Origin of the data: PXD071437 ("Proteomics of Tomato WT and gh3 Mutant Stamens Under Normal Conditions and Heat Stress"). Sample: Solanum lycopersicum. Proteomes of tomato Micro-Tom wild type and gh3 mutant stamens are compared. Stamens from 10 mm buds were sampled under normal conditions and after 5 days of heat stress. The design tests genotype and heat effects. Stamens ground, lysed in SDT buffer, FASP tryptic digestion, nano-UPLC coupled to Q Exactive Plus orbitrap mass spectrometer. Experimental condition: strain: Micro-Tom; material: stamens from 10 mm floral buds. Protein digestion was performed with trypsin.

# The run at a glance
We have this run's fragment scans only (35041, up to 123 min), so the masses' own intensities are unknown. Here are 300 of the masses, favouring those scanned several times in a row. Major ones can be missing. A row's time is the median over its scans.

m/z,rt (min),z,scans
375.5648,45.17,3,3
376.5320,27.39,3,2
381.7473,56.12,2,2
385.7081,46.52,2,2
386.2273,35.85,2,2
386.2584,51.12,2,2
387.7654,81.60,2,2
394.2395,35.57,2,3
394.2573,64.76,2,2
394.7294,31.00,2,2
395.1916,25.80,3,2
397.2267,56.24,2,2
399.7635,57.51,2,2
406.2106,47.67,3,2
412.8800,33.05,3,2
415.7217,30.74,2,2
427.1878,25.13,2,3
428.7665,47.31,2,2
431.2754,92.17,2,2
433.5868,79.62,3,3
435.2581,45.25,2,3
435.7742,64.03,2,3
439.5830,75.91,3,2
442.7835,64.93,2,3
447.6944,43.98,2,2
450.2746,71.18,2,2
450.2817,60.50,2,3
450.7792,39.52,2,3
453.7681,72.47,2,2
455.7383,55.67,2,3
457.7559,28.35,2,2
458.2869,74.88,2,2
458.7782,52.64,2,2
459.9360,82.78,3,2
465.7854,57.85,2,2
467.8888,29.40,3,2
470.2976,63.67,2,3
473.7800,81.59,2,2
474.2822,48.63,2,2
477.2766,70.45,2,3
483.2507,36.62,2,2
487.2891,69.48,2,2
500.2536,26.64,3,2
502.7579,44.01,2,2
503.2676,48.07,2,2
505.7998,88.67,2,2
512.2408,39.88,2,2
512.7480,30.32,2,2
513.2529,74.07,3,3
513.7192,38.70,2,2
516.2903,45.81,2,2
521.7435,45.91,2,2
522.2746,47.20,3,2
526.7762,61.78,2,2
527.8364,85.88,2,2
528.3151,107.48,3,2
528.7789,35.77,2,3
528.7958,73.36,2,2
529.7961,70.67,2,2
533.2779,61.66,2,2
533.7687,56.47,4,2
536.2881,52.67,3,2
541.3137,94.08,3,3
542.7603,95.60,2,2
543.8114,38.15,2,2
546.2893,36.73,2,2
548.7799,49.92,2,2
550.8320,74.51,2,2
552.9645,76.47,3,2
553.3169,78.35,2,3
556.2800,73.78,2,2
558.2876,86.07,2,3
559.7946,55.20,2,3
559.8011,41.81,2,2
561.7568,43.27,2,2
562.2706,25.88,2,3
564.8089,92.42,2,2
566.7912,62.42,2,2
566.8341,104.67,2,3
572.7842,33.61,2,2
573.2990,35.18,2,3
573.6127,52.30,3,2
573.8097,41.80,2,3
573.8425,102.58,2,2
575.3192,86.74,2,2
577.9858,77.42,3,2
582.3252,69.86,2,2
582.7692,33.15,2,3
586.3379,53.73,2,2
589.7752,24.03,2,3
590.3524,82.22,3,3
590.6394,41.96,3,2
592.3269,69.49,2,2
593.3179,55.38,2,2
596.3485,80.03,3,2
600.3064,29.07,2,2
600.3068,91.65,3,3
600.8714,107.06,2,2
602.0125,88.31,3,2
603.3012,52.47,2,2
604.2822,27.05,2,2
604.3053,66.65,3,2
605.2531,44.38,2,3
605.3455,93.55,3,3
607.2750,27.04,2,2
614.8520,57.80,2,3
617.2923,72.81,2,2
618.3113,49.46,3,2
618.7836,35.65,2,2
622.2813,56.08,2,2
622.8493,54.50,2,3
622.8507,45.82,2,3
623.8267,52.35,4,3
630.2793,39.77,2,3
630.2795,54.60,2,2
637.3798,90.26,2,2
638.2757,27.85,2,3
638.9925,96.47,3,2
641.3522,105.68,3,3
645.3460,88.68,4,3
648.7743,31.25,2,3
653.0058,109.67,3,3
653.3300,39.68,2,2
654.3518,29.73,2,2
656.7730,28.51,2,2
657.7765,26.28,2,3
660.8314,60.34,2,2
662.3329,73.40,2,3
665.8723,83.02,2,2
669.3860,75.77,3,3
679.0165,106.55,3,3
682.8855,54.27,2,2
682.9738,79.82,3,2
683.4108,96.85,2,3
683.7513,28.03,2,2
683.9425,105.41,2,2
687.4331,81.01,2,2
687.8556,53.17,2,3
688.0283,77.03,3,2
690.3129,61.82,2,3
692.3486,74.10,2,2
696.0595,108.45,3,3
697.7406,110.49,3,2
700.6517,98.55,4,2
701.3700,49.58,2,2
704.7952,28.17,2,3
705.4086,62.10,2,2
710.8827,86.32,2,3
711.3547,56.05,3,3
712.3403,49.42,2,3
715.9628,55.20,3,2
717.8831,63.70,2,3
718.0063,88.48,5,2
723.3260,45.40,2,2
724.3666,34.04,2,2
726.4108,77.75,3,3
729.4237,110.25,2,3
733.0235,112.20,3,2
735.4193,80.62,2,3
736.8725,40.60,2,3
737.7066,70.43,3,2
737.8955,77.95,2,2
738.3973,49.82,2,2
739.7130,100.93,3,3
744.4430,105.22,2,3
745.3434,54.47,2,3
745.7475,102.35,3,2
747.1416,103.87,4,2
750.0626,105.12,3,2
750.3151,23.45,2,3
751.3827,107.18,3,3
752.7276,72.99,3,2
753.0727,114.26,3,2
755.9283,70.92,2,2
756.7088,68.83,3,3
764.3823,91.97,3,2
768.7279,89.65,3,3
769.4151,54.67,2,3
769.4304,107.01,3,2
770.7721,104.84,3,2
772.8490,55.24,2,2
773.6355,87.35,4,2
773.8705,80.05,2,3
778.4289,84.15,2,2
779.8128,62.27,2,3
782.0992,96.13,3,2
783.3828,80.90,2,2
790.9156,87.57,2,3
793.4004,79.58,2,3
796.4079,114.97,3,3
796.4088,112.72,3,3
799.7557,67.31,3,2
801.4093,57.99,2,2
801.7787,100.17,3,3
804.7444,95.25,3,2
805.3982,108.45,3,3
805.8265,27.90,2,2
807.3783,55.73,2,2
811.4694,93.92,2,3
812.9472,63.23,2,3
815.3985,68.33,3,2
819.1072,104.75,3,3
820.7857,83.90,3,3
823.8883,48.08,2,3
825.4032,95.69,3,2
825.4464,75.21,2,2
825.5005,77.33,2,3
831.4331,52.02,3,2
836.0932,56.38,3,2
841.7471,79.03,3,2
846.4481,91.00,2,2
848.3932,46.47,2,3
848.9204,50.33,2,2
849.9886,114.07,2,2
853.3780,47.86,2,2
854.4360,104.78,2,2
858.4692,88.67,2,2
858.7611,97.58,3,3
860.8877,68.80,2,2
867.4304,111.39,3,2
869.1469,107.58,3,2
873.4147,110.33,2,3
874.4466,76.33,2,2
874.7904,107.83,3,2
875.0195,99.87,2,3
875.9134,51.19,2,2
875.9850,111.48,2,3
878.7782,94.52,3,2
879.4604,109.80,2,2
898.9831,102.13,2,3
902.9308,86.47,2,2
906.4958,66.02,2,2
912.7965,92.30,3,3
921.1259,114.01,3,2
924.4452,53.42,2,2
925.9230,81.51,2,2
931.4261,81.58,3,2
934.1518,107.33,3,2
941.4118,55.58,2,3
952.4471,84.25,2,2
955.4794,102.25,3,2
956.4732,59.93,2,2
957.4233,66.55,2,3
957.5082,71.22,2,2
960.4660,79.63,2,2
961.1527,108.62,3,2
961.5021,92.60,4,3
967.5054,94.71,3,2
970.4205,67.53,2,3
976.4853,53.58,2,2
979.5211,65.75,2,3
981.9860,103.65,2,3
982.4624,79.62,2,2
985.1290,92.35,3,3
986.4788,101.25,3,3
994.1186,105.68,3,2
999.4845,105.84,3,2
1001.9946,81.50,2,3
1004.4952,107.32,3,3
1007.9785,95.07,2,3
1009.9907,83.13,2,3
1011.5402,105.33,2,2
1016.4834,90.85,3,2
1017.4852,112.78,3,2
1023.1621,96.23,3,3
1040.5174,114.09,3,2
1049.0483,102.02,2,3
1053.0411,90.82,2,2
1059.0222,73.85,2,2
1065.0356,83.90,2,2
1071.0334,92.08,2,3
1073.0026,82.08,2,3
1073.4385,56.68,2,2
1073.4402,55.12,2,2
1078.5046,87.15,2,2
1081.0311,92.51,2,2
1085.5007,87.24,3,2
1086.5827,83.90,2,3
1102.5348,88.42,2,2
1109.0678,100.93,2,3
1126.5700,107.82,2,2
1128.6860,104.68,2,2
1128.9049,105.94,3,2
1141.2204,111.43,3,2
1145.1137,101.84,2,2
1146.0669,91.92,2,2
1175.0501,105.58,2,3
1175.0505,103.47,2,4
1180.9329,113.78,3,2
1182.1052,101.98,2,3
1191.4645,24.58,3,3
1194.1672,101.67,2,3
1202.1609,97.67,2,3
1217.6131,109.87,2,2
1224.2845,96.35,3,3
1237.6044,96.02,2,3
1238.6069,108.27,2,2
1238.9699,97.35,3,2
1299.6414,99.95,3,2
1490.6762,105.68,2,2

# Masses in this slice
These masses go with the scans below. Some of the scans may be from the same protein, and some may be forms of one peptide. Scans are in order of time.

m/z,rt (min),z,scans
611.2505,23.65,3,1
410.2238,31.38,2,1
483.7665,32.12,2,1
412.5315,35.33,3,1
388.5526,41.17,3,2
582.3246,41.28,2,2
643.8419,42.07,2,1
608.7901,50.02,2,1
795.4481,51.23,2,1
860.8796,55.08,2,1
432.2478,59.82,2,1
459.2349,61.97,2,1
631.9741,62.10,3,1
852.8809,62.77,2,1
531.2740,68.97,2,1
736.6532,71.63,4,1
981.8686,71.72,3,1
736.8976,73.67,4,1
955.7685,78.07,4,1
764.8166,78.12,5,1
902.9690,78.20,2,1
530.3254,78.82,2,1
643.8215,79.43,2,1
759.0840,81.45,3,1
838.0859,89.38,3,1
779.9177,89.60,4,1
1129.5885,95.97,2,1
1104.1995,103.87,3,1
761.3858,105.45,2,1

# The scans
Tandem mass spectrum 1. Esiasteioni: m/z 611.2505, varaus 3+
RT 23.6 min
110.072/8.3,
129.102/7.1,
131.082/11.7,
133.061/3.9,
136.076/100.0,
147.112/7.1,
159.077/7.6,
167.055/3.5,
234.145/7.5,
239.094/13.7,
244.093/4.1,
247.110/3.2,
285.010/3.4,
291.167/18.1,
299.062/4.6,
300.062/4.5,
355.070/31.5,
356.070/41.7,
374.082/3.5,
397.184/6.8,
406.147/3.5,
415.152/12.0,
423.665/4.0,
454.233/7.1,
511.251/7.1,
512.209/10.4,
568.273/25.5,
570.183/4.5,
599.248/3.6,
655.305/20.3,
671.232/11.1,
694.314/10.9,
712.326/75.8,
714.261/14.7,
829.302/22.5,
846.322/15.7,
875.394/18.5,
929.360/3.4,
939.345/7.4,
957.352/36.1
Best hit: SATHDSDDQYGSGGYGSK [99%]
Protein: Uncharacterized protein (A0A3Q7F012)
Fragment annotation:
Imm-H	110.072
y1-H2O	129.102
a2	131.082
Imm-Y	136.076
y1	147.112
b2	159.077
y2	234.145
internal DQ	244.093
y3	291.167
b4	397.184
b8-H2O++	406.147
b8++	415.152
y4	454.233
y5	511.251
b5	512.209
y6	568.273
b6	599.248
y7	655.305
y8-H2O	694.314
y8	712.326
b8	829.302
y9	875.394
a9	929.360
b9-H2O	939.345
b9	957.352

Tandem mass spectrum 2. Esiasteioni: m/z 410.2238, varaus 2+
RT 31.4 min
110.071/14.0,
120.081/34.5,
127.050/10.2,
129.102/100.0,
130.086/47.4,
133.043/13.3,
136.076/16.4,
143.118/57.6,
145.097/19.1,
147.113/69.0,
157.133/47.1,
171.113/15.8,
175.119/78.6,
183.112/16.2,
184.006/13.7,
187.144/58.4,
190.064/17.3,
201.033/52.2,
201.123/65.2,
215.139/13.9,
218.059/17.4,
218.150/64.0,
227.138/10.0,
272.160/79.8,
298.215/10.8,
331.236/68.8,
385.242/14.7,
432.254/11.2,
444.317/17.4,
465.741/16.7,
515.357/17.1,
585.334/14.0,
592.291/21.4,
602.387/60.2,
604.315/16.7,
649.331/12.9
Best hit: GC(cam)SAILAK [99%]
Protein: Glycosyltransferase (LOC101244316, A0A3Q7I495)
Fragment annotation:
y1-H2O	129.102
y1-NH3	130.086
Imm-C(cam)	133.043
y1	147.113
a2	190.064
y2-NH3	201.123
b2	218.059
y2	218.150
internal SAI	272.160
internal AIL	298.215
y3	331.236
internal SAIL	385.242
y4	444.317
y5	515.357
y6	602.387

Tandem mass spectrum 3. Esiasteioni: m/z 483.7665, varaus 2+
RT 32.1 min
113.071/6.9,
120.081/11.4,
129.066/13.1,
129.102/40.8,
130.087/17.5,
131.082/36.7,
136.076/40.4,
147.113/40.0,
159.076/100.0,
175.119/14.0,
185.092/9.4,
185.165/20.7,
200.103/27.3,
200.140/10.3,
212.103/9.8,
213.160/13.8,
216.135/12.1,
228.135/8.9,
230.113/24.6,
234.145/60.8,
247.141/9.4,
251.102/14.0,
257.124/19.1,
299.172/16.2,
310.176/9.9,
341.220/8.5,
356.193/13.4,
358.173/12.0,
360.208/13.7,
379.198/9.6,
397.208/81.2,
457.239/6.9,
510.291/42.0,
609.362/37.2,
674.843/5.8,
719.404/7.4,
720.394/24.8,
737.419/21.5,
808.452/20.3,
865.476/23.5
Best hit: TGAQVIYSK [99%]
Protein: 20 kDa chaperonin, chloroplastic (Cpn21, Q9M5A8)
Fragment annotation:
internal GA	129.066
y1-H2O	129.102
y1-NH3	130.087
a2	131.082
Imm-Y	136.076
y1	147.113
b2	159.076
internal VI-CO	185.165
internal AQ	200.103
internal QV-CO	200.140
b3-H2O	212.103
internal VI	213.160
y2-H2O	216.135
internal QV	228.135
b3	230.113
y2	234.145
internal YS	251.102
internal GAQ	257.124
internal AQV	299.172
internal QVI	341.220
internal GAQV	356.193
b4	358.173
y6-H2O++	360.208
y3-H2O	379.198
y3	397.208
b5	457.239
y4	510.291
y5	609.362
y6-H2O	719.404
y6-NH3	720.394
y6	737.419
y7	808.452
y8	865.476

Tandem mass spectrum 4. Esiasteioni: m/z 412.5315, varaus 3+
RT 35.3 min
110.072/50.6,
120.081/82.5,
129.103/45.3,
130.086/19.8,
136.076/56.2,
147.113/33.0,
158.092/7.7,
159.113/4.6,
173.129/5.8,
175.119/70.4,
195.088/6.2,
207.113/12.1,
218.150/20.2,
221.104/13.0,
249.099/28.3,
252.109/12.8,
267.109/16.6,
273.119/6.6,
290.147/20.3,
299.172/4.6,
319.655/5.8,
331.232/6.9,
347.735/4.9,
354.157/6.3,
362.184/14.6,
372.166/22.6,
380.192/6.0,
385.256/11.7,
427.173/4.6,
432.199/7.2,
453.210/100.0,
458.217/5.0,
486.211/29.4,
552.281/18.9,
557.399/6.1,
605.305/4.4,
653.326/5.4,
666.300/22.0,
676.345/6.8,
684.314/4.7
Best hit: SFHGGPTVYDR [99%]
Protein: Glycosyltransferase (LOC101244316, A0A3Q7I495)
Fragment annotation:
Imm-H	110.072
Imm-F	120.081
Imm-Y	136.076
y1-NH3	158.092
y1	175.119
internal HG	195.088
a2	207.113
internal HGG	252.109
y2-NH3	273.119
y2	290.147
b3-H2O	354.157
b3	372.166
y3	453.210
a5	458.217
b5	486.211
y4	552.281
y5	653.326
b7-H2O	666.300
b7	684.314

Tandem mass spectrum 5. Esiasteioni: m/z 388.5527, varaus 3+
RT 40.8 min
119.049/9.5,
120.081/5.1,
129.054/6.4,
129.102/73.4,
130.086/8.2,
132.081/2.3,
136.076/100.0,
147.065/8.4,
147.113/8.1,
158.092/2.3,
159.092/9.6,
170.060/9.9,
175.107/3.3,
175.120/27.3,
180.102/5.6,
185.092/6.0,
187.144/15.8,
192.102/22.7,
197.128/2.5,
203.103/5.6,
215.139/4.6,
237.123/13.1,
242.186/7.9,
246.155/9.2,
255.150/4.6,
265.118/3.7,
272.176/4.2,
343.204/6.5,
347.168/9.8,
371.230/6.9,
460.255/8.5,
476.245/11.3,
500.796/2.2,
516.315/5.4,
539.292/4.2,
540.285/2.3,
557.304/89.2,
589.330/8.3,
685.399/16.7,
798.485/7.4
Best hit: YTTLKPLGDR [99%]
Protein: 20 kDa chaperonin, chloroplastic (Cpn21, Q9M5A8)
Fragment annotation:
Imm-Y	136.076
y1-NH3	158.092
internal TT-CO	175.107
y1	175.120
internal TT-H2O	185.092
internal TL-CO	187.144
internal TL-H2O	197.128
internal TT	203.103
internal TL	215.139
a2	237.123
internal LK	242.186
b2	265.118
y6++	343.204
y3	347.168
y4	460.255
y9++	500.796
y5-H2O	539.292
y5-NH3	540.285
y5	557.304
b5-H2O	589.330
y6	685.399
y7	798.485

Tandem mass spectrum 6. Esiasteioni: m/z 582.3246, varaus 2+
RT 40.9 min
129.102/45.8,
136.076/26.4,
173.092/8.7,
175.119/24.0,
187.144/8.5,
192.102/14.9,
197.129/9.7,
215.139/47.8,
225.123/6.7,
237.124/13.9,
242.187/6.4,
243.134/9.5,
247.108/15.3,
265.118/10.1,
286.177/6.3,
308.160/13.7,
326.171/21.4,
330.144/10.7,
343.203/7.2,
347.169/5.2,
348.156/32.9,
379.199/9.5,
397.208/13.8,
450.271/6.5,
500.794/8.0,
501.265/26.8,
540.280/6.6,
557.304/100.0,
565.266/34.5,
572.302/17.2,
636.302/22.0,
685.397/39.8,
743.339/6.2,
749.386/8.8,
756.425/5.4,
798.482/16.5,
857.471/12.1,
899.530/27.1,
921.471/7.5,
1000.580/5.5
The same neutral mass as scan 5, in a different charge state and at about the same time. Shared peaks include that scan's b2, y1, y3, y5, y6, y6++, y7 and y9++.
Best hit: YTTLKPLGDR [99%]
Protein: 20 kDa chaperonin, chloroplastic (Cpn21, Q9M5A8)
Fragment annotation:
Imm-Y	136.076
y1	175.119
internal TL-CO	187.144
internal TL-H2O	197.129
internal TL	215.139
a2	237.124
internal LK	242.187
b2-H2O	247.108
b2	265.118
y3-NH3	330.144
y6++	343.203
y3	347.169
b3-H2O	348.156
y8++	450.271
y9++	500.794
y5-NH3	540.280
y5	557.304
y6	685.397
y7	798.482
b8-NH3	857.471
y8	899.530
y9	1000.580

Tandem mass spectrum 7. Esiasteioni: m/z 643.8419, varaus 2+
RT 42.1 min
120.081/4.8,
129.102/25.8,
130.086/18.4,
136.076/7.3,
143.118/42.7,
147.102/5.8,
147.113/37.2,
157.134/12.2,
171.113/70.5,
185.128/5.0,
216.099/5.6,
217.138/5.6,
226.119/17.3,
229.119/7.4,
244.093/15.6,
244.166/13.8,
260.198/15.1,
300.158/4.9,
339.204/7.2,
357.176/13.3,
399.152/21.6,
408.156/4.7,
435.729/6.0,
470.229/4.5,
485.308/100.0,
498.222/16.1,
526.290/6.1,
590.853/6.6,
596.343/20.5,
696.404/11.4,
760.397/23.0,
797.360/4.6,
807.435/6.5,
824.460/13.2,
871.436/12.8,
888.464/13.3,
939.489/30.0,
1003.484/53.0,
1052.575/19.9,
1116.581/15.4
Best hit: VALDQM(ox)QPQIK [99%]
Protein: Glycosyltransferase (LOC101244316, A0A3Q7I495)
Fragment annotation:
y1-H2O	129.102
y1-NH3	130.086
a2	143.118
y1	147.113
internal AL-CO	157.134
b2	171.113
internal AL	185.128
internal DQ-CO	216.099
internal QP	226.119
internal LD	229.119
internal DQ	244.093
y2	260.198
internal ALD	300.158
internal PQI	339.204
internal LDQ	357.176
y4	485.308
y5-NH3	596.343
y6-CH4SO	696.404
y6	760.397
y7-CH4SO	824.460
y7-NH3	871.436
y7	888.464
y8-CH4SO	939.489
y8	1003.484
y9-CH4SO	1052.575
y9	1116.581

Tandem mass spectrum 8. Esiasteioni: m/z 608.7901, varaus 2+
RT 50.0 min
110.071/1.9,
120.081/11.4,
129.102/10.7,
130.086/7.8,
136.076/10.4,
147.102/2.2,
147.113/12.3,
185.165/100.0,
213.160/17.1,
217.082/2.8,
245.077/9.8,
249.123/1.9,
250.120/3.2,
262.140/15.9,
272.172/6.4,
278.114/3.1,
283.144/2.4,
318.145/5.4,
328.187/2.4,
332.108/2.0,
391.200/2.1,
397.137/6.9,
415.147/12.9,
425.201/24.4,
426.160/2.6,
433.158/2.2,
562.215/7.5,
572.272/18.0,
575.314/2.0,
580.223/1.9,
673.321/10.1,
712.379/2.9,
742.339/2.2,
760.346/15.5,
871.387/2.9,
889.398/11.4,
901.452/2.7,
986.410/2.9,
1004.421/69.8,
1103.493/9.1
Best hit: LVDESTFYDK [99%]
Protein: Lil3 protein (A0A3Q7INJ8)
Fragment annotation:
Imm-F	120.081
y1-H2O	129.102
y1-NH3	130.086
Imm-Y	136.076
y1	147.113
a2	185.165
b2	213.160
internal ES	217.082
internal DE	245.077
internal TF	249.123
y2	262.140
b3	328.187
internal DES	332.108
y3	425.201
internal DEST	433.158
y4	572.272
y5	673.321
y6-H2O	742.339
y6	760.346
y7-H2O	871.387
y7	889.398
y8-H2O	986.410
y8	1004.421
y9	1103.493

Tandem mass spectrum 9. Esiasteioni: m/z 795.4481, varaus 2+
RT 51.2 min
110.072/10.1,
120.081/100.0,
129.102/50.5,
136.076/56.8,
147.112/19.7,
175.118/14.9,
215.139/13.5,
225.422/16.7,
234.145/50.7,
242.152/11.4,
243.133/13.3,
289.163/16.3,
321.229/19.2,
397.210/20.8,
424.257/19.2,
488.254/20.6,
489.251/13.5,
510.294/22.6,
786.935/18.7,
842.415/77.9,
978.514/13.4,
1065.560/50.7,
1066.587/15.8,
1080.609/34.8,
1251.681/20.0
Best hit: KPLSVSPGNTVLYSK [99%]
Protein: 20 kDa chaperonin, chloroplastic (Cpn21, Q9M5A8)
Fragment annotation:
y1-H2O	129.102
Imm-Y	136.076
y1	147.112
y2	234.145
b3-H2O	321.229
y3	397.210
y4	510.294
precursor-NH3++	786.935
y10	1065.560
b11	1080.609

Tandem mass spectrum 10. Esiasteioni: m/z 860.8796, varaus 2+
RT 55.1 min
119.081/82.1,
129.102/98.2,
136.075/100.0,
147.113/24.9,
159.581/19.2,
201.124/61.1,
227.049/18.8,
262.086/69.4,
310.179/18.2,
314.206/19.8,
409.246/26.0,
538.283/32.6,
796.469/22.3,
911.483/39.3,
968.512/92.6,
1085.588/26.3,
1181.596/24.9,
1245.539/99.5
Best hit: TC(cam)SQM(ox)EGPYIEYVK [90%]
Protein: Glycosyltransferase (LOC101244316, A0A3Q7I495)
Fragment annotation:
y1-H2O	129.102
Imm-Y	136.075
y1	147.113
b2	262.086
y3	409.246
y4	538.283
y7	911.483
y8	968.512

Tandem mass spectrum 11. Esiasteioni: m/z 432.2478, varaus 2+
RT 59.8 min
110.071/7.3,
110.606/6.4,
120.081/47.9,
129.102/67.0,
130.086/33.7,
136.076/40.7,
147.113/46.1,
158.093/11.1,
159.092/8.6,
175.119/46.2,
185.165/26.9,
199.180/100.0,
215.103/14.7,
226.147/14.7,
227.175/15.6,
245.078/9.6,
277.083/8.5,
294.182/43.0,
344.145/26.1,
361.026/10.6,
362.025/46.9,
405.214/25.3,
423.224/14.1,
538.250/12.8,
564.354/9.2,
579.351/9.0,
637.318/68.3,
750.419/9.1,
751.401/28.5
Best hit: LIVDEFK [99%]
Protein: Late embryogenesis abundant protein LEA-2 subgroup domain-containing protein (A0A3Q7IBY8)
Fragment annotation:
Imm-F	120.081
y1-H2O	129.102
y1-NH3	130.086
y1	147.113
a2	199.180
internal VD	215.103
b2	227.175
internal DE	245.078
y2	294.182
internal VDE	344.145
y3-H2O	405.214
y3	423.224
y4	538.250
y5	637.318

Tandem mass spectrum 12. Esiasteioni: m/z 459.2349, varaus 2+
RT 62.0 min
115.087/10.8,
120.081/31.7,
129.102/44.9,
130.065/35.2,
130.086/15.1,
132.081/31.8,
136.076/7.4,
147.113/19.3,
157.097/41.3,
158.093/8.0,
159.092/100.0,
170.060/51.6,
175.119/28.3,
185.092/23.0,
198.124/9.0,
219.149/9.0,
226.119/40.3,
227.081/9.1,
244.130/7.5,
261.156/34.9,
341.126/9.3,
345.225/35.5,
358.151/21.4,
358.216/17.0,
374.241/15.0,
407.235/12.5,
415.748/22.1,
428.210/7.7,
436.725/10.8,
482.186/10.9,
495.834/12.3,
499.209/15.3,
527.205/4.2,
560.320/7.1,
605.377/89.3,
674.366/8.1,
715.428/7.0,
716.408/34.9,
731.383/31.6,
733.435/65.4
Best hit: WGNWLNK [99%]
Protein: Glycosyltransferase (LOC101244316, A0A3Q7I495)
Fragment annotation:
y1-H2O	129.102
y1-NH3	130.086
y1	147.113
Imm-W	159.092
y2-NH3	244.130
y2	261.156
b3-NH3	341.126
b3	358.151
y3	374.241
b4-NH3	527.205
y4	560.320
y5	674.366
y6	731.383

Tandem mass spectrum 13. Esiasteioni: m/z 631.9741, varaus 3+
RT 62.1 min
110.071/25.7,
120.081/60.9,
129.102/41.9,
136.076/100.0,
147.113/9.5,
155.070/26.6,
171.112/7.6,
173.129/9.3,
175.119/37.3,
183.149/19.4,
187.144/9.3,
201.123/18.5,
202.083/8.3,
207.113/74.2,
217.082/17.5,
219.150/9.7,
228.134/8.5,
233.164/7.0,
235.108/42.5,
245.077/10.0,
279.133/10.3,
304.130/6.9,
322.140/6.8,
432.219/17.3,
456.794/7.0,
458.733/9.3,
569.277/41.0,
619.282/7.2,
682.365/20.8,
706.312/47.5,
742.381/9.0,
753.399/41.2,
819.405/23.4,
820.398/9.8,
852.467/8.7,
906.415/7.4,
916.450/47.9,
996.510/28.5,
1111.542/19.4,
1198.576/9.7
Best hit: YASFLNSDGSVAIHAGER [99%]
Protein: plant cystathionine gamma-synthase (CGS, Q6R8F6)
Fragment annotation:
Imm-H	110.071
Imm-F	120.081
Imm-Y	136.076
internal VA	171.112
y1	175.119
internal NS	202.083
a2	207.113
internal LN	228.134
b2	235.108
b3-H2O	304.130
b3	322.140
y4	432.219
y5	569.277
y6	682.365
y7	753.399
y8	852.467
y11	1111.542
y12	1198.576

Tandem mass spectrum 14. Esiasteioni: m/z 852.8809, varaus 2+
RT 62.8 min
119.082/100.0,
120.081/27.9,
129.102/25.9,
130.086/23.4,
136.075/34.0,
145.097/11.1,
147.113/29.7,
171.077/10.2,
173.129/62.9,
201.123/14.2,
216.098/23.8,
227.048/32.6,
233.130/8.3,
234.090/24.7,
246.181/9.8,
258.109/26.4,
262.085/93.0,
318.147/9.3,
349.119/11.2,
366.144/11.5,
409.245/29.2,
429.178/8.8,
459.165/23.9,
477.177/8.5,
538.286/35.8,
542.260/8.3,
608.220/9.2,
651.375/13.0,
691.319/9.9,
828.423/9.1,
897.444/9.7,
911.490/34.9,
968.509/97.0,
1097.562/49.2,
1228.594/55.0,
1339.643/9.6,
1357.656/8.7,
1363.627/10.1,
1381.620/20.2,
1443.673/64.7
Compared with scan 10, this peptide measures about 16.00 Da lighter. Recurring here: that scan's b2, y1, y3, y4, y7 and y8.
Best hit: TC(cam)SQMEGPYIEYVK [99%]
Protein: Glycosyltransferase (LOC101244316, A0A3Q7I495)
Fragment annotation:
y1-H2O	129.102
y1-NH3	130.086
Imm-Y	136.075
y1	147.113
internal SQ	216.098
a2	234.090
y2	246.181
b2	262.085
internal GPY	318.147
b3	349.119
y3	409.245
b4-H2O	459.165
b4	477.177
y4	538.286
b5	608.220
y5	651.375
y7	911.490
y8	968.509
y9	1097.562
y10	1228.594
y11-NH3	1339.643
y12	1443.673

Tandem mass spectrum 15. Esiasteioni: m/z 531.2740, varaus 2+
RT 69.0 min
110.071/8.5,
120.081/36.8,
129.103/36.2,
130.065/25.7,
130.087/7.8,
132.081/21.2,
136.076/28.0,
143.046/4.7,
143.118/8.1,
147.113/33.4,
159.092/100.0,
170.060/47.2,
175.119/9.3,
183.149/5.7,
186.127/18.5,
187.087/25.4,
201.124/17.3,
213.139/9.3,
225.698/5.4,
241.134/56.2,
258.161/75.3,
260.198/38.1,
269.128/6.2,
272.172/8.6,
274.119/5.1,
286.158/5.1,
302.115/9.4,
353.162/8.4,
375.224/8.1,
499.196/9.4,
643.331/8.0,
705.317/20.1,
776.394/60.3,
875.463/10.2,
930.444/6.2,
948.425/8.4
Best hit: WVGGTWDLK [99%]
Protein: Lil3 protein (A0A3Q7INJ8)
Fragment annotation:
y1-H2O	129.103
y1-NH3	130.087
y1	147.113
Imm-W	159.092
a2	258.161
y2	260.198
internal WD-CO	274.119
b2	286.158
internal WD	302.115
y3	375.224
y7	776.394
y8	875.463

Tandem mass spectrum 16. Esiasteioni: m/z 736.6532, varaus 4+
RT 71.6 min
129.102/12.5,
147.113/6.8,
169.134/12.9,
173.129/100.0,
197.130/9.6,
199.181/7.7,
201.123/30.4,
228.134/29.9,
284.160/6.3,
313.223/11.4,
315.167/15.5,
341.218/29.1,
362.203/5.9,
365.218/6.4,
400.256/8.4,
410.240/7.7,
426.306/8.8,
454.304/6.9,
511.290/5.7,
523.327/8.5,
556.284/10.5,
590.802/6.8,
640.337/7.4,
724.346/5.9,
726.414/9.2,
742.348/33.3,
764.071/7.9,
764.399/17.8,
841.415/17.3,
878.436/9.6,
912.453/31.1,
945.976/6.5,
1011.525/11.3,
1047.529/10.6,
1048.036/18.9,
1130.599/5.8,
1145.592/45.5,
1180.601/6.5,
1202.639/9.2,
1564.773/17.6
Best hit: TVGGILLPVSVQSKPNGGEVVAVGEGHSAGK [90%]
Protein: 20 kDa chaperonin, chloroplastic (Cpn21, Q9M5A8)
Fragment annotation:
y1-H2O	129.102
y1	147.113
internal PV-CO	169.134
a2	173.129
internal PV	197.130
b2	201.123
internal VQ	228.134
internal PVS	284.160
b4	315.167
internal GGIL	341.218
y4	362.203
b5-H2O	410.240
internal PVSVQ	511.290
b6-H2O	523.327
y6	556.284
y8	742.348
y24+++	764.071
y24+++ iso1	764.399
y9	841.415
y10	912.453
y20-NH3++	945.976
y11	1011.525
y22++	1047.529
y22++ iso1	1048.036
y24++	1145.592
y17	1564.773

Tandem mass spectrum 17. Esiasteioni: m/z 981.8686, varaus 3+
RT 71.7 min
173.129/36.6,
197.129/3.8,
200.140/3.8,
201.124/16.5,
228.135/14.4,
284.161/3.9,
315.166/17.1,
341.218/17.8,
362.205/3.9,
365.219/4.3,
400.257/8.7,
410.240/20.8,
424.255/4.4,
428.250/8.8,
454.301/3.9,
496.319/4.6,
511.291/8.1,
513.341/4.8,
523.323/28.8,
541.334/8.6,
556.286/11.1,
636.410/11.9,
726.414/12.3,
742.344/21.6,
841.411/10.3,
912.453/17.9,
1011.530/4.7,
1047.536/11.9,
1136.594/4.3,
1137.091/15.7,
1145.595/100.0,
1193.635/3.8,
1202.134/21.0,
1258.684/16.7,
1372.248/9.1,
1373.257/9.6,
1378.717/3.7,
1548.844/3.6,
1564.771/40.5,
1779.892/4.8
The same neutral mass as scan 16, at another charge and at about the same time. Shared peaks include scan 16's y6, y8, y9, y10, y11, y17, y22++ and y24++.
Best hit: TVGGILLPVSVQSKPNGGEVVAVGEGHSAGK [90%]
Protein: 20 kDa chaperonin, chloroplastic (Cpn21, Q9M5A8)
Fragment annotation:
a2	173.129
internal PV	197.129
internal VQ-CO	200.140
b2	201.124
internal VQ	228.135
internal PVS	284.161
b4	315.166
internal GGIL	341.218
y4	362.205
a5	400.257
b5-H2O	410.240
b5	428.250
internal PVSVQ	511.291
a6	513.341
b6-H2O	523.323
b6	541.334
y6	556.286
b7-H2O	636.410
y8	742.344
y9	841.411
y10	912.453
y11	1011.530
y22++	1047.536
y24-H2O++	1136.594
y24-NH3++	1137.091
y24++	1145.595
y25-NH3++	1193.635
y25++	1202.134
y26++	1258.684
y29++	1372.248
y17	1564.771
y19	1779.892

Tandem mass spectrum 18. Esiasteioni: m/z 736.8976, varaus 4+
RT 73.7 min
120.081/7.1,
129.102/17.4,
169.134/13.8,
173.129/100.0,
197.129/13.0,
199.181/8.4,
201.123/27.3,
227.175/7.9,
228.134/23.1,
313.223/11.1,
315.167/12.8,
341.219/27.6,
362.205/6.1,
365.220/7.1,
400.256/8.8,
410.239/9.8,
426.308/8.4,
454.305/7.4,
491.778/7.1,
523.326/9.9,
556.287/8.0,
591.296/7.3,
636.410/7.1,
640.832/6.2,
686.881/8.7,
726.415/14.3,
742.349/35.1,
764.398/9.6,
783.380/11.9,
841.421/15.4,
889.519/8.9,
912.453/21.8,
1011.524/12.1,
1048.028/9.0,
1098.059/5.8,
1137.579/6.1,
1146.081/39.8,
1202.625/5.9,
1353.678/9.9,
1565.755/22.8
Compared with scan 17, the neutral mass is about 0.98 Da heavier. Shared peaks include scan 17's b2, b4, y4, y6, y8, y9, y10 and y11. Moved by the same mass, divided by the ion's charge: scan 17's y17 to 1565.755, y22++ to 1048.028, y24++ to 1146.081, y25++ to 1202.625.
Best hit: TVGGILLPVSVQSKPN(deam)GGEVVAVGEGHSAGK [85%]; or other [15%]
Protein: 20 kDa chaperonin, chloroplastic (Cpn21, Q9M5A8)
Fragment annotation:
y1-H2O	129.102
internal PV-CO	169.134
a2	173.129
internal PV	197.129
internal IL-CO	199.181
b2	201.123
internal IL	227.175
internal VQ	228.134
b4	315.167
internal GGIL	341.219
y4	362.205
b5-H2O	410.239
b6-H2O	523.326
y6	556.287
b7-H2O	636.410
y8	742.349
y24+++	764.398
y17++	783.380
y9	841.421
y10	912.453
y11	1011.524
y22++	1048.028
y24-NH3++	1137.579
y24++	1146.081
y25++	1202.625
y15	1353.678
y17	1565.755

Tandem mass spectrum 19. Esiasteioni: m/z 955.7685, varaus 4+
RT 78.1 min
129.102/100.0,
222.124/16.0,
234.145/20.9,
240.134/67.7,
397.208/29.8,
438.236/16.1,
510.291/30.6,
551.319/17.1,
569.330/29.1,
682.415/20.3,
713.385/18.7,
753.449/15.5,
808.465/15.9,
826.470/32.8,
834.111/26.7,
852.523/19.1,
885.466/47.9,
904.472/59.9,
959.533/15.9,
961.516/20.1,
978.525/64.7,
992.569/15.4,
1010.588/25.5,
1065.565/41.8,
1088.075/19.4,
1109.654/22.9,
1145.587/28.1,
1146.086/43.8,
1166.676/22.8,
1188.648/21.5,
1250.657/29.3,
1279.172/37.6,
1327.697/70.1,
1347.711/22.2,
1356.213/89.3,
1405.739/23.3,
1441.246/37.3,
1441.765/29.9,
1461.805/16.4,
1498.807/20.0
Against scan 9, the neutral mass is about 2230.16 Da heavier. Recurring here: that scan's y2, y3, y4 and y10.
Best hit: EKPSIGTIIAVGPGPLDEEGNRKPLSVSPGNTVLYSK [90%]
Protein: 20 kDa chaperonin, chloroplastic (Cpn21, Q9M5A8)
Fragment annotation:
y1-H2O	129.102
y2	234.145
b2-H2O	240.134
y3	397.208
y4	510.291
internal PSIGTI	569.330
b7	713.385
b8-H2O	808.465
b8	826.470
y23+++	834.111
y25+++	885.466
y26+++	904.472
y9	978.525
b10-H2O	992.569
b10	1010.588
y10	1065.565
y20++	1088.075
b11	1109.654
y21++	1145.587
y21++ iso1	1146.086
b12	1166.676
y23++	1250.657
y24++	1279.172
y25++	1327.697
y13-NH3	1347.711
y26++	1356.213
y27++	1405.739
y28++	1441.246
y14	1461.805
b30++	1498.807

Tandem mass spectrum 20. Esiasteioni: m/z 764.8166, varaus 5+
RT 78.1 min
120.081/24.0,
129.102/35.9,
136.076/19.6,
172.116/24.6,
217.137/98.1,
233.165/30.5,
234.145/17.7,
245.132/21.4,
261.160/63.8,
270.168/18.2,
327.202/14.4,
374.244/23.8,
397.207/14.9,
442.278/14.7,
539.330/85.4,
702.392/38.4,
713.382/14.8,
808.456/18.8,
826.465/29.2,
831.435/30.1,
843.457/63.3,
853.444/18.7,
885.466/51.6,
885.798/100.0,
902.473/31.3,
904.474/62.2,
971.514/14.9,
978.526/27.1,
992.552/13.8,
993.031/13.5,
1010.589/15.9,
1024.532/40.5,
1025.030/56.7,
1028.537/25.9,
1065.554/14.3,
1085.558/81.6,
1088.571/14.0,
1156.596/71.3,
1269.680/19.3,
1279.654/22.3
Same neutral mass as scan 19, in a different charge state and at about the same time. The peaks in common include scan 19's b8, b10, y2, y3, y9, y10, y25+++ and y26+++.
Best hit: EKPSIGTIIAVGPGPLDEEGNRKPLSVSPGNTVLYSK [90%]
Protein: 20 kDa chaperonin, chloroplastic (Cpn21, Q9M5A8)
Fragment annotation:
y1-H2O	129.102
Imm-Y	136.076
y2	234.145
a3	327.202
y3	397.207
b7	713.382
b8-H2O	808.456
b8	826.465
y25+++	885.466
y25+++ iso1	885.798
y26+++	904.474
y9	978.526
b10	1010.589
y10	1065.554

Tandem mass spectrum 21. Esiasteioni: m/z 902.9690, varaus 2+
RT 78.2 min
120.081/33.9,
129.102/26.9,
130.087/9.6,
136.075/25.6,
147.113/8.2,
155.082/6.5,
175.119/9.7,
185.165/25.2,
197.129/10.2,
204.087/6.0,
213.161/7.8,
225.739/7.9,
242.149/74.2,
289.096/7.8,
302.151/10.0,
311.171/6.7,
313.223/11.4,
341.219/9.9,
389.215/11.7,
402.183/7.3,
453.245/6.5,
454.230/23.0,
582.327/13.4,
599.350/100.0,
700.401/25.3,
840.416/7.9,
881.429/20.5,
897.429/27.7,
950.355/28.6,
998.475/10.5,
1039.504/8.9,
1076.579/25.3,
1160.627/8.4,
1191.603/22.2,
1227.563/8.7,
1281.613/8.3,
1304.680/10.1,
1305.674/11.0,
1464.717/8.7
Best hit: GALVC(cam)IDGTFATPLNQK [99%]
Protein: plant cystathionine gamma-synthase (CGS, Q6R8F6)
Fragment annotation:
Imm-F	120.081
y1-H2O	129.102
y1-NH3	130.087
y1	147.113
internal LV-CO	185.165
internal LV	213.161
b3	242.149
a4	313.223
b4	341.219
y3	389.215
internal PLNQ	453.245
y5-NH3	582.327
y5	599.350
y6	700.401
y10	1076.579
y11	1191.603
y12	1304.680
y12 iso1	1305.674
y13	1464.717

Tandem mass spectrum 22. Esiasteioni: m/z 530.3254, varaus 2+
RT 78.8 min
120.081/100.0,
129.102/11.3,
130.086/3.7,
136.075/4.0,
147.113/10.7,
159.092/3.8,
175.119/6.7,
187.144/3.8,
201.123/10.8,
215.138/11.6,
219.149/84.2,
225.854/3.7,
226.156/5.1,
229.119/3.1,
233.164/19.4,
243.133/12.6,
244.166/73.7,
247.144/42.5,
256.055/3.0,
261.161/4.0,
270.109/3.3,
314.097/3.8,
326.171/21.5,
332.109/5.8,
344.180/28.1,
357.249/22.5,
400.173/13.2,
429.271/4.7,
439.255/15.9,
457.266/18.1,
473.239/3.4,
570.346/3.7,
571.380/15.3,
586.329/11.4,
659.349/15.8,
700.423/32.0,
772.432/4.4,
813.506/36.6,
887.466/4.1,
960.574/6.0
Best hit: VFIETILPK [99%]
Protein: plant cystathionine gamma-synthase (CGS, Q6R8F6)
Fragment annotation:
Imm-F	120.081
y1-H2O	129.102
y1-NH3	130.086
y1	147.113
internal TI-CO	187.144
internal TI	215.138
a2	219.149
y2-H2O	226.156
internal FI-CO	233.164
internal IE	243.133
y2	244.166
b2	247.144
internal FI	261.161
internal IET-H2O	326.171
internal IET	344.180
y3	357.249
internal IETI	457.266
y5	571.380
y6	700.423
y7	813.506
y8	960.574

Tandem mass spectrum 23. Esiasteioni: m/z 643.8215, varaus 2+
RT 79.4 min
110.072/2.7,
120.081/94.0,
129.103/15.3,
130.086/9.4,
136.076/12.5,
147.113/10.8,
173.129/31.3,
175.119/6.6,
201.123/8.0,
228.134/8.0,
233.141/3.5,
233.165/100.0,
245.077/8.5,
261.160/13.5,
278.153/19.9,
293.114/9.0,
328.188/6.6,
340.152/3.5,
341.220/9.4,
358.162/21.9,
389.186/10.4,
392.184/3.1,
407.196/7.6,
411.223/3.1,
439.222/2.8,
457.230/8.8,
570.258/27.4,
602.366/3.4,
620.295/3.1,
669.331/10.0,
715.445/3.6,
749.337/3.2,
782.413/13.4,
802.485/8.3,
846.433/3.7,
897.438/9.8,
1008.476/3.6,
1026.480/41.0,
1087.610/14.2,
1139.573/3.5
Best hit: FIEDLVYEMK [99%]
Protein: Glycosyltransferase (LOC101244316, A0A3Q7I495)
Fragment annotation:
Imm-F	120.081
y1-H2O	129.103
y1-NH3	130.086
Imm-Y	136.076
y1	147.113
a2	233.165
internal ED	245.077
b2	261.160
y2	278.153
internal YE	293.114
internal DLV	328.188
internal IED-H2O	340.152
internal IED	358.162
y3-H2O	389.186
internal VYE	392.184
y3	407.196
internal EDLV	457.230
y4	570.258
y5	669.331
y6	782.413
y7	897.438
y8-H2O	1008.476
y8	1026.480
y9	1139.573

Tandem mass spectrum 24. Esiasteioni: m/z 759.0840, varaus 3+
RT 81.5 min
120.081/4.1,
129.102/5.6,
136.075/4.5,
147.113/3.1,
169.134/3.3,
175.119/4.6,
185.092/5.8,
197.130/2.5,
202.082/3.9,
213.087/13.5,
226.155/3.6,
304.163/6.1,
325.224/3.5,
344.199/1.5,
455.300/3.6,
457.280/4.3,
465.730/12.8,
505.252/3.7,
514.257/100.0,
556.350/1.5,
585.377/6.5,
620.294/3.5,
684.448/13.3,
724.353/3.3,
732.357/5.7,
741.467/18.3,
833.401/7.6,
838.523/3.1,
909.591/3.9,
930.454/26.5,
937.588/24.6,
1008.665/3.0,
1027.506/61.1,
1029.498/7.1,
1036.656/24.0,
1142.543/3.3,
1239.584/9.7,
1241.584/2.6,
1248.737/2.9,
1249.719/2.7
Best hit: KPVFLVGPVVPDPPTGELEER [99%]
Protein: Glycosyltransferase (LOC101244316, A0A3Q7I495)
Fragment annotation:
Imm-F	120.081
internal PV-CO	169.134
y1	175.119
internal PD-CO	185.092
internal PV	197.130
internal PD	213.087
b2	226.155
y2	304.163
b3	325.224
internal PVF	344.199
internal PVFL	457.280
y8++	465.730
y9-H2O++	505.252
y9++	514.257
internal PVFLV	556.350
b5	585.377
y11++	620.294
b6	684.448
y6	732.357
b7	741.467
y7	833.401
b8	838.523
a9	909.591
y8	930.454
b9	937.588
a10	1008.665
y9	1027.506
b10	1036.656
y10	1142.543
y11	1239.584
b12	1248.737

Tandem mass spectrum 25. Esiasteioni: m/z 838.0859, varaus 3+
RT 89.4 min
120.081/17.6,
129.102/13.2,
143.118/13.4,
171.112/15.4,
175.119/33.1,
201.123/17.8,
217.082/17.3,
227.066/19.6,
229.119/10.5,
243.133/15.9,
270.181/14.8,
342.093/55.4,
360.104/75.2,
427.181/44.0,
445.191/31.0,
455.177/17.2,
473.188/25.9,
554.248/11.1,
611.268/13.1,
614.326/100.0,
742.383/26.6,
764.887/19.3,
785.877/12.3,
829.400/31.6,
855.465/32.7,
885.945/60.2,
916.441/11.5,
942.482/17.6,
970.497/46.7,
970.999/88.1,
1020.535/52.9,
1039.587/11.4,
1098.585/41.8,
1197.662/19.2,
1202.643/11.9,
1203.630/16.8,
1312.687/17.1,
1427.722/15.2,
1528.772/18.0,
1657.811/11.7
Best hit: EDDIVGILETDDVKDLQPLNDR [99%]
Protein: 20 kDa chaperonin, chloroplastic (Cpn21, Q9M5A8)
Fragment annotation:
internal GI-CO	143.118
internal GI	171.112
y1	175.119
internal DI-CO	201.123
a2	217.082
b2-H2O	227.066
internal DI	229.119
internal LE	243.133
internal IVG	270.181
b3-H2O	342.093
b3	360.104
a4	445.191
b4-H2O	455.177
b4	473.188
b5-H2O	554.248
b6-H2O	611.268
y5	614.326
y6	742.383
y13++	764.887
b15++	829.400
y7	855.465
b16++	885.945
y16++	942.482
y8	970.497
y17++	970.999
y18++	1020.535
y9	1098.585
y10	1197.662
y11	1312.687
y12	1427.722
y13	1528.772
b15	1657.811

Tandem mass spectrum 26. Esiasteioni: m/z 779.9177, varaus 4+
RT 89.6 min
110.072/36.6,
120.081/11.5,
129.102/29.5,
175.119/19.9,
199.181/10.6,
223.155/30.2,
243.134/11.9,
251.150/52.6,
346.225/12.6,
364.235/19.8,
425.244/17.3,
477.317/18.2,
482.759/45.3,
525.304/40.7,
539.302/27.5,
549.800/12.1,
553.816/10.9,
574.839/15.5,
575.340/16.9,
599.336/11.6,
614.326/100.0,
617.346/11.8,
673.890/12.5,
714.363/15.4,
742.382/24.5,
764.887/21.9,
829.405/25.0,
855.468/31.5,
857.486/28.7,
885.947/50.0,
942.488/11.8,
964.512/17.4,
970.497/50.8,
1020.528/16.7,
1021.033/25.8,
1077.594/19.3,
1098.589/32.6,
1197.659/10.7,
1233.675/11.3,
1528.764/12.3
Compared with scan 25, this peptide measures about 604.41 Da heavier. Shared peaks include scan 25's y7, y8, y9, y10, y13, y13++, y16++ and y18++. Moved by the same mass: scan 25's b3 to 964.512 (b8 here), b4 to 1077.594 (b9 here).
Best hit: HLILKEDDIVGILETDDVKDLQPLNDR [99%]
Protein: 20 kDa chaperonin, chloroplastic (Cpn21, Q9M5A8)
Fragment annotation:
Imm-H	110.072
y1	175.119
a2	223.155
internal LE	243.134
b2	251.150
b3-H2O	346.225
b3	364.235
b7++	425.244
b4	477.317
b8++	482.759
b9++	539.302
y9++	549.800
y10++	599.336
y5	614.326
b11++	617.346
b12++	673.890
y12++	714.363
y6	742.382
y13++	764.887
y14++	829.405
y7	855.468
y15++	885.947
y16++	942.488
b8	964.512
y8	970.497
y18++	1020.528
y18++ iso1	1021.033
b9	1077.594
y9	1098.589
y10	1197.659
b11	1233.675
y13	1528.764

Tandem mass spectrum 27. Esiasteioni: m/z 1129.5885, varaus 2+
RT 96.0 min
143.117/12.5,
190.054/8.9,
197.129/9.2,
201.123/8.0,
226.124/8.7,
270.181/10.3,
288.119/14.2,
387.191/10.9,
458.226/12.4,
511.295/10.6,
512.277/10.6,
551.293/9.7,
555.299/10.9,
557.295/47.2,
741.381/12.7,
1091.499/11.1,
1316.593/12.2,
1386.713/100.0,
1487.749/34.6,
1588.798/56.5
Best hit: GIVTDAITTPVVNTSAYFFNK [90%]
Protein: plant cystathionine gamma-synthase (CGS, Q6R8F6)
Fragment annotation:
a2	143.117
internal PV	197.129
internal VT	201.123
b3	270.181
internal TDA	288.119
y4	555.299
b6	557.295
y9	1091.499
y12	1386.713
y13	1487.749
y14	1588.798

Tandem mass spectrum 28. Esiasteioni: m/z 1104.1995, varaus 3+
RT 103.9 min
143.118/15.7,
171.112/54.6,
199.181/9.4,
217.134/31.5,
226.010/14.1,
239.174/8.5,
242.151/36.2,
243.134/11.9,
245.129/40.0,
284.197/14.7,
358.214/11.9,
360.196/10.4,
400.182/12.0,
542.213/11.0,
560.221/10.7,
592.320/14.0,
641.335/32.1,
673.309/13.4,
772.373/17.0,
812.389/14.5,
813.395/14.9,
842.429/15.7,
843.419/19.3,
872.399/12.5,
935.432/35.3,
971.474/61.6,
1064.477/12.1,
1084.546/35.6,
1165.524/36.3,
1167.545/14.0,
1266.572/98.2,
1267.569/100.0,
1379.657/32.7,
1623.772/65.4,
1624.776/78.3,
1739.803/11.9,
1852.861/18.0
Best hit: no confident match

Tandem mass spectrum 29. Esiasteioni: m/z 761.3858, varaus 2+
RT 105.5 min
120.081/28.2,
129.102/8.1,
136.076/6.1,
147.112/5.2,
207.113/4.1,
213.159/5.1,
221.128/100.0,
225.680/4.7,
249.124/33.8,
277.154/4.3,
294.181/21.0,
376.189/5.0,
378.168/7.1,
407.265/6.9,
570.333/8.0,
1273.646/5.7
Best hit: TFEAQDFLYIFK [99%]
Protein: Glycosyltransferase (LOC101244316, A0A3Q7I495)
Fragment annotation:
Imm-F	120.081
y1-H2O	129.102
Imm-Y	136.076
y1	147.112
a2	221.128
b2	249.124
y2-NH3	277.154
y2	294.181
internal DFL	376.189
b3	378.168
y3	407.265
y4	570.333
y10	1273.646

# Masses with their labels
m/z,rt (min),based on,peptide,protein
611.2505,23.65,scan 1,SATHDSDDQYGSGGYGSK,Uncharacterized protein (A0A3Q7F012)
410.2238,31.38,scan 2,GC(cam)SAILAK,Glycosyltransferase (A0A3Q7I495)
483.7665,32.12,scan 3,TGAQVIYSK,Cpn21
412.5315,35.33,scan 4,SFHGGPTVYDR,Glycosyltransferase (A0A3Q7I495)
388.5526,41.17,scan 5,YTTLKPLGDR,Cpn21
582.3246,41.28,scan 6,YTTLKPLGDR,Cpn21
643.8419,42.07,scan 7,VALDQM(ox)QPQIK,Glycosyltransferase (A0A3Q7I495)
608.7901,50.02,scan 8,LVDESTFYDK,Lil3 protein (A0A3Q7INJ8)
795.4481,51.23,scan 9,KPLSVSPGNTVLYSK,Cpn21
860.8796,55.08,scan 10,TC(cam)SQM(ox)EGPYIEYVK,Glycosyltransferase (A0A3Q7I495)
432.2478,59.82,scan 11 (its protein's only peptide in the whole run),LIVDEFK,Late embryogenesis abundant protein LEA-2 subgroup domain-containing protein (A0A3Q7IBY8) (rests on one peptide)
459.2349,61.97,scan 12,WGNWLNK,Glycosyltransferase (A0A3Q7I495)
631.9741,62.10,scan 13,YASFLNSDGSVAIHAGER,CGS
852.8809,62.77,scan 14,TC(cam)SQMEGPYIEYVK,Glycosyltransferase (A0A3Q7I495)
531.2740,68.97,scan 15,WVGGTWDLK,Lil3 protein (A0A3Q7INJ8)
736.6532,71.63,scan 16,TVGGILLPVSVQSKPNGGEVVAVGEGHSAGK,Cpn21
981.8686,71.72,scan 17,TVGGILLPVSVQSKPNGGEVVAVGEGHSAGK,Cpn21
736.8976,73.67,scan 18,TVGGILLPVSVQSKPN(deam)GGEVVAVGEGHSAGK,Cpn21
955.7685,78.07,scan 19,EKPSIGTIIAVGPGPLDEEGNRKPLSVSPGNTVLYSK,Cpn21
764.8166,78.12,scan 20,EKPSIGTIIAVGPGPLDEEGNRKPLSVSPGNTVLYSK,Cpn21
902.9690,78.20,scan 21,GALVC(cam)IDGTFATPLNQK,CGS
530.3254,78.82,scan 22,VFIETILPK,CGS
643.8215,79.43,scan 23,FIEDLVYEMK,Glycosyltransferase (A0A3Q7I495)
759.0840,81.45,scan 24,KPVFLVGPVVPDPPTGELEER,Glycosyltransferase (A0A3Q7I495)
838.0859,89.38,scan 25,EDDIVGILETDDVKDLQPLNDR,Cpn21
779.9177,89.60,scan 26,HLILKEDDIVGILETDDVKDLQPLNDR,Cpn21
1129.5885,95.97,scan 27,GIVTDAITTPVVNTSAYFFNK,CGS
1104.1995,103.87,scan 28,no label,-
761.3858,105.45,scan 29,TFEAQDFLYIFK,Glycosyltransferase (A0A3Q7I495)

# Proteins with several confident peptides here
- Scans 2, 4, 7, 10, 12, 14, 23, 24 and 29: 8 peptides of Glycosyltransferase (LOC101244316, A0A3Q7I495). These scans cover residues 96-106, 186-208, 215-236, 241-268 and 452-461 of its 469 residues.
- Scans 3, 5, 6, 9, 16, 17, 18, 19, 20, 25 and 26: 7 peptides of 20 kDa chaperonin, chloroplastic (Cpn21, Q9M5A8). These scans cover residues 59-68, 80-110, 119-127, 140-166 and 190-226 of its 253 residues.
- Scans 8 and 15: 2 peptides of Lil3 protein (A0A3Q7INJ8). These scans cover residues 162-170 and 289-298 of its 315 residues.
- Scans 13, 21, 22 and 27: 4 peptides of plant cystathionine gamma-synthase (CGS, Q6R8F6). These scans cover residues 145-162, 166-186, 263-271 and 325-341 of its 540 residues.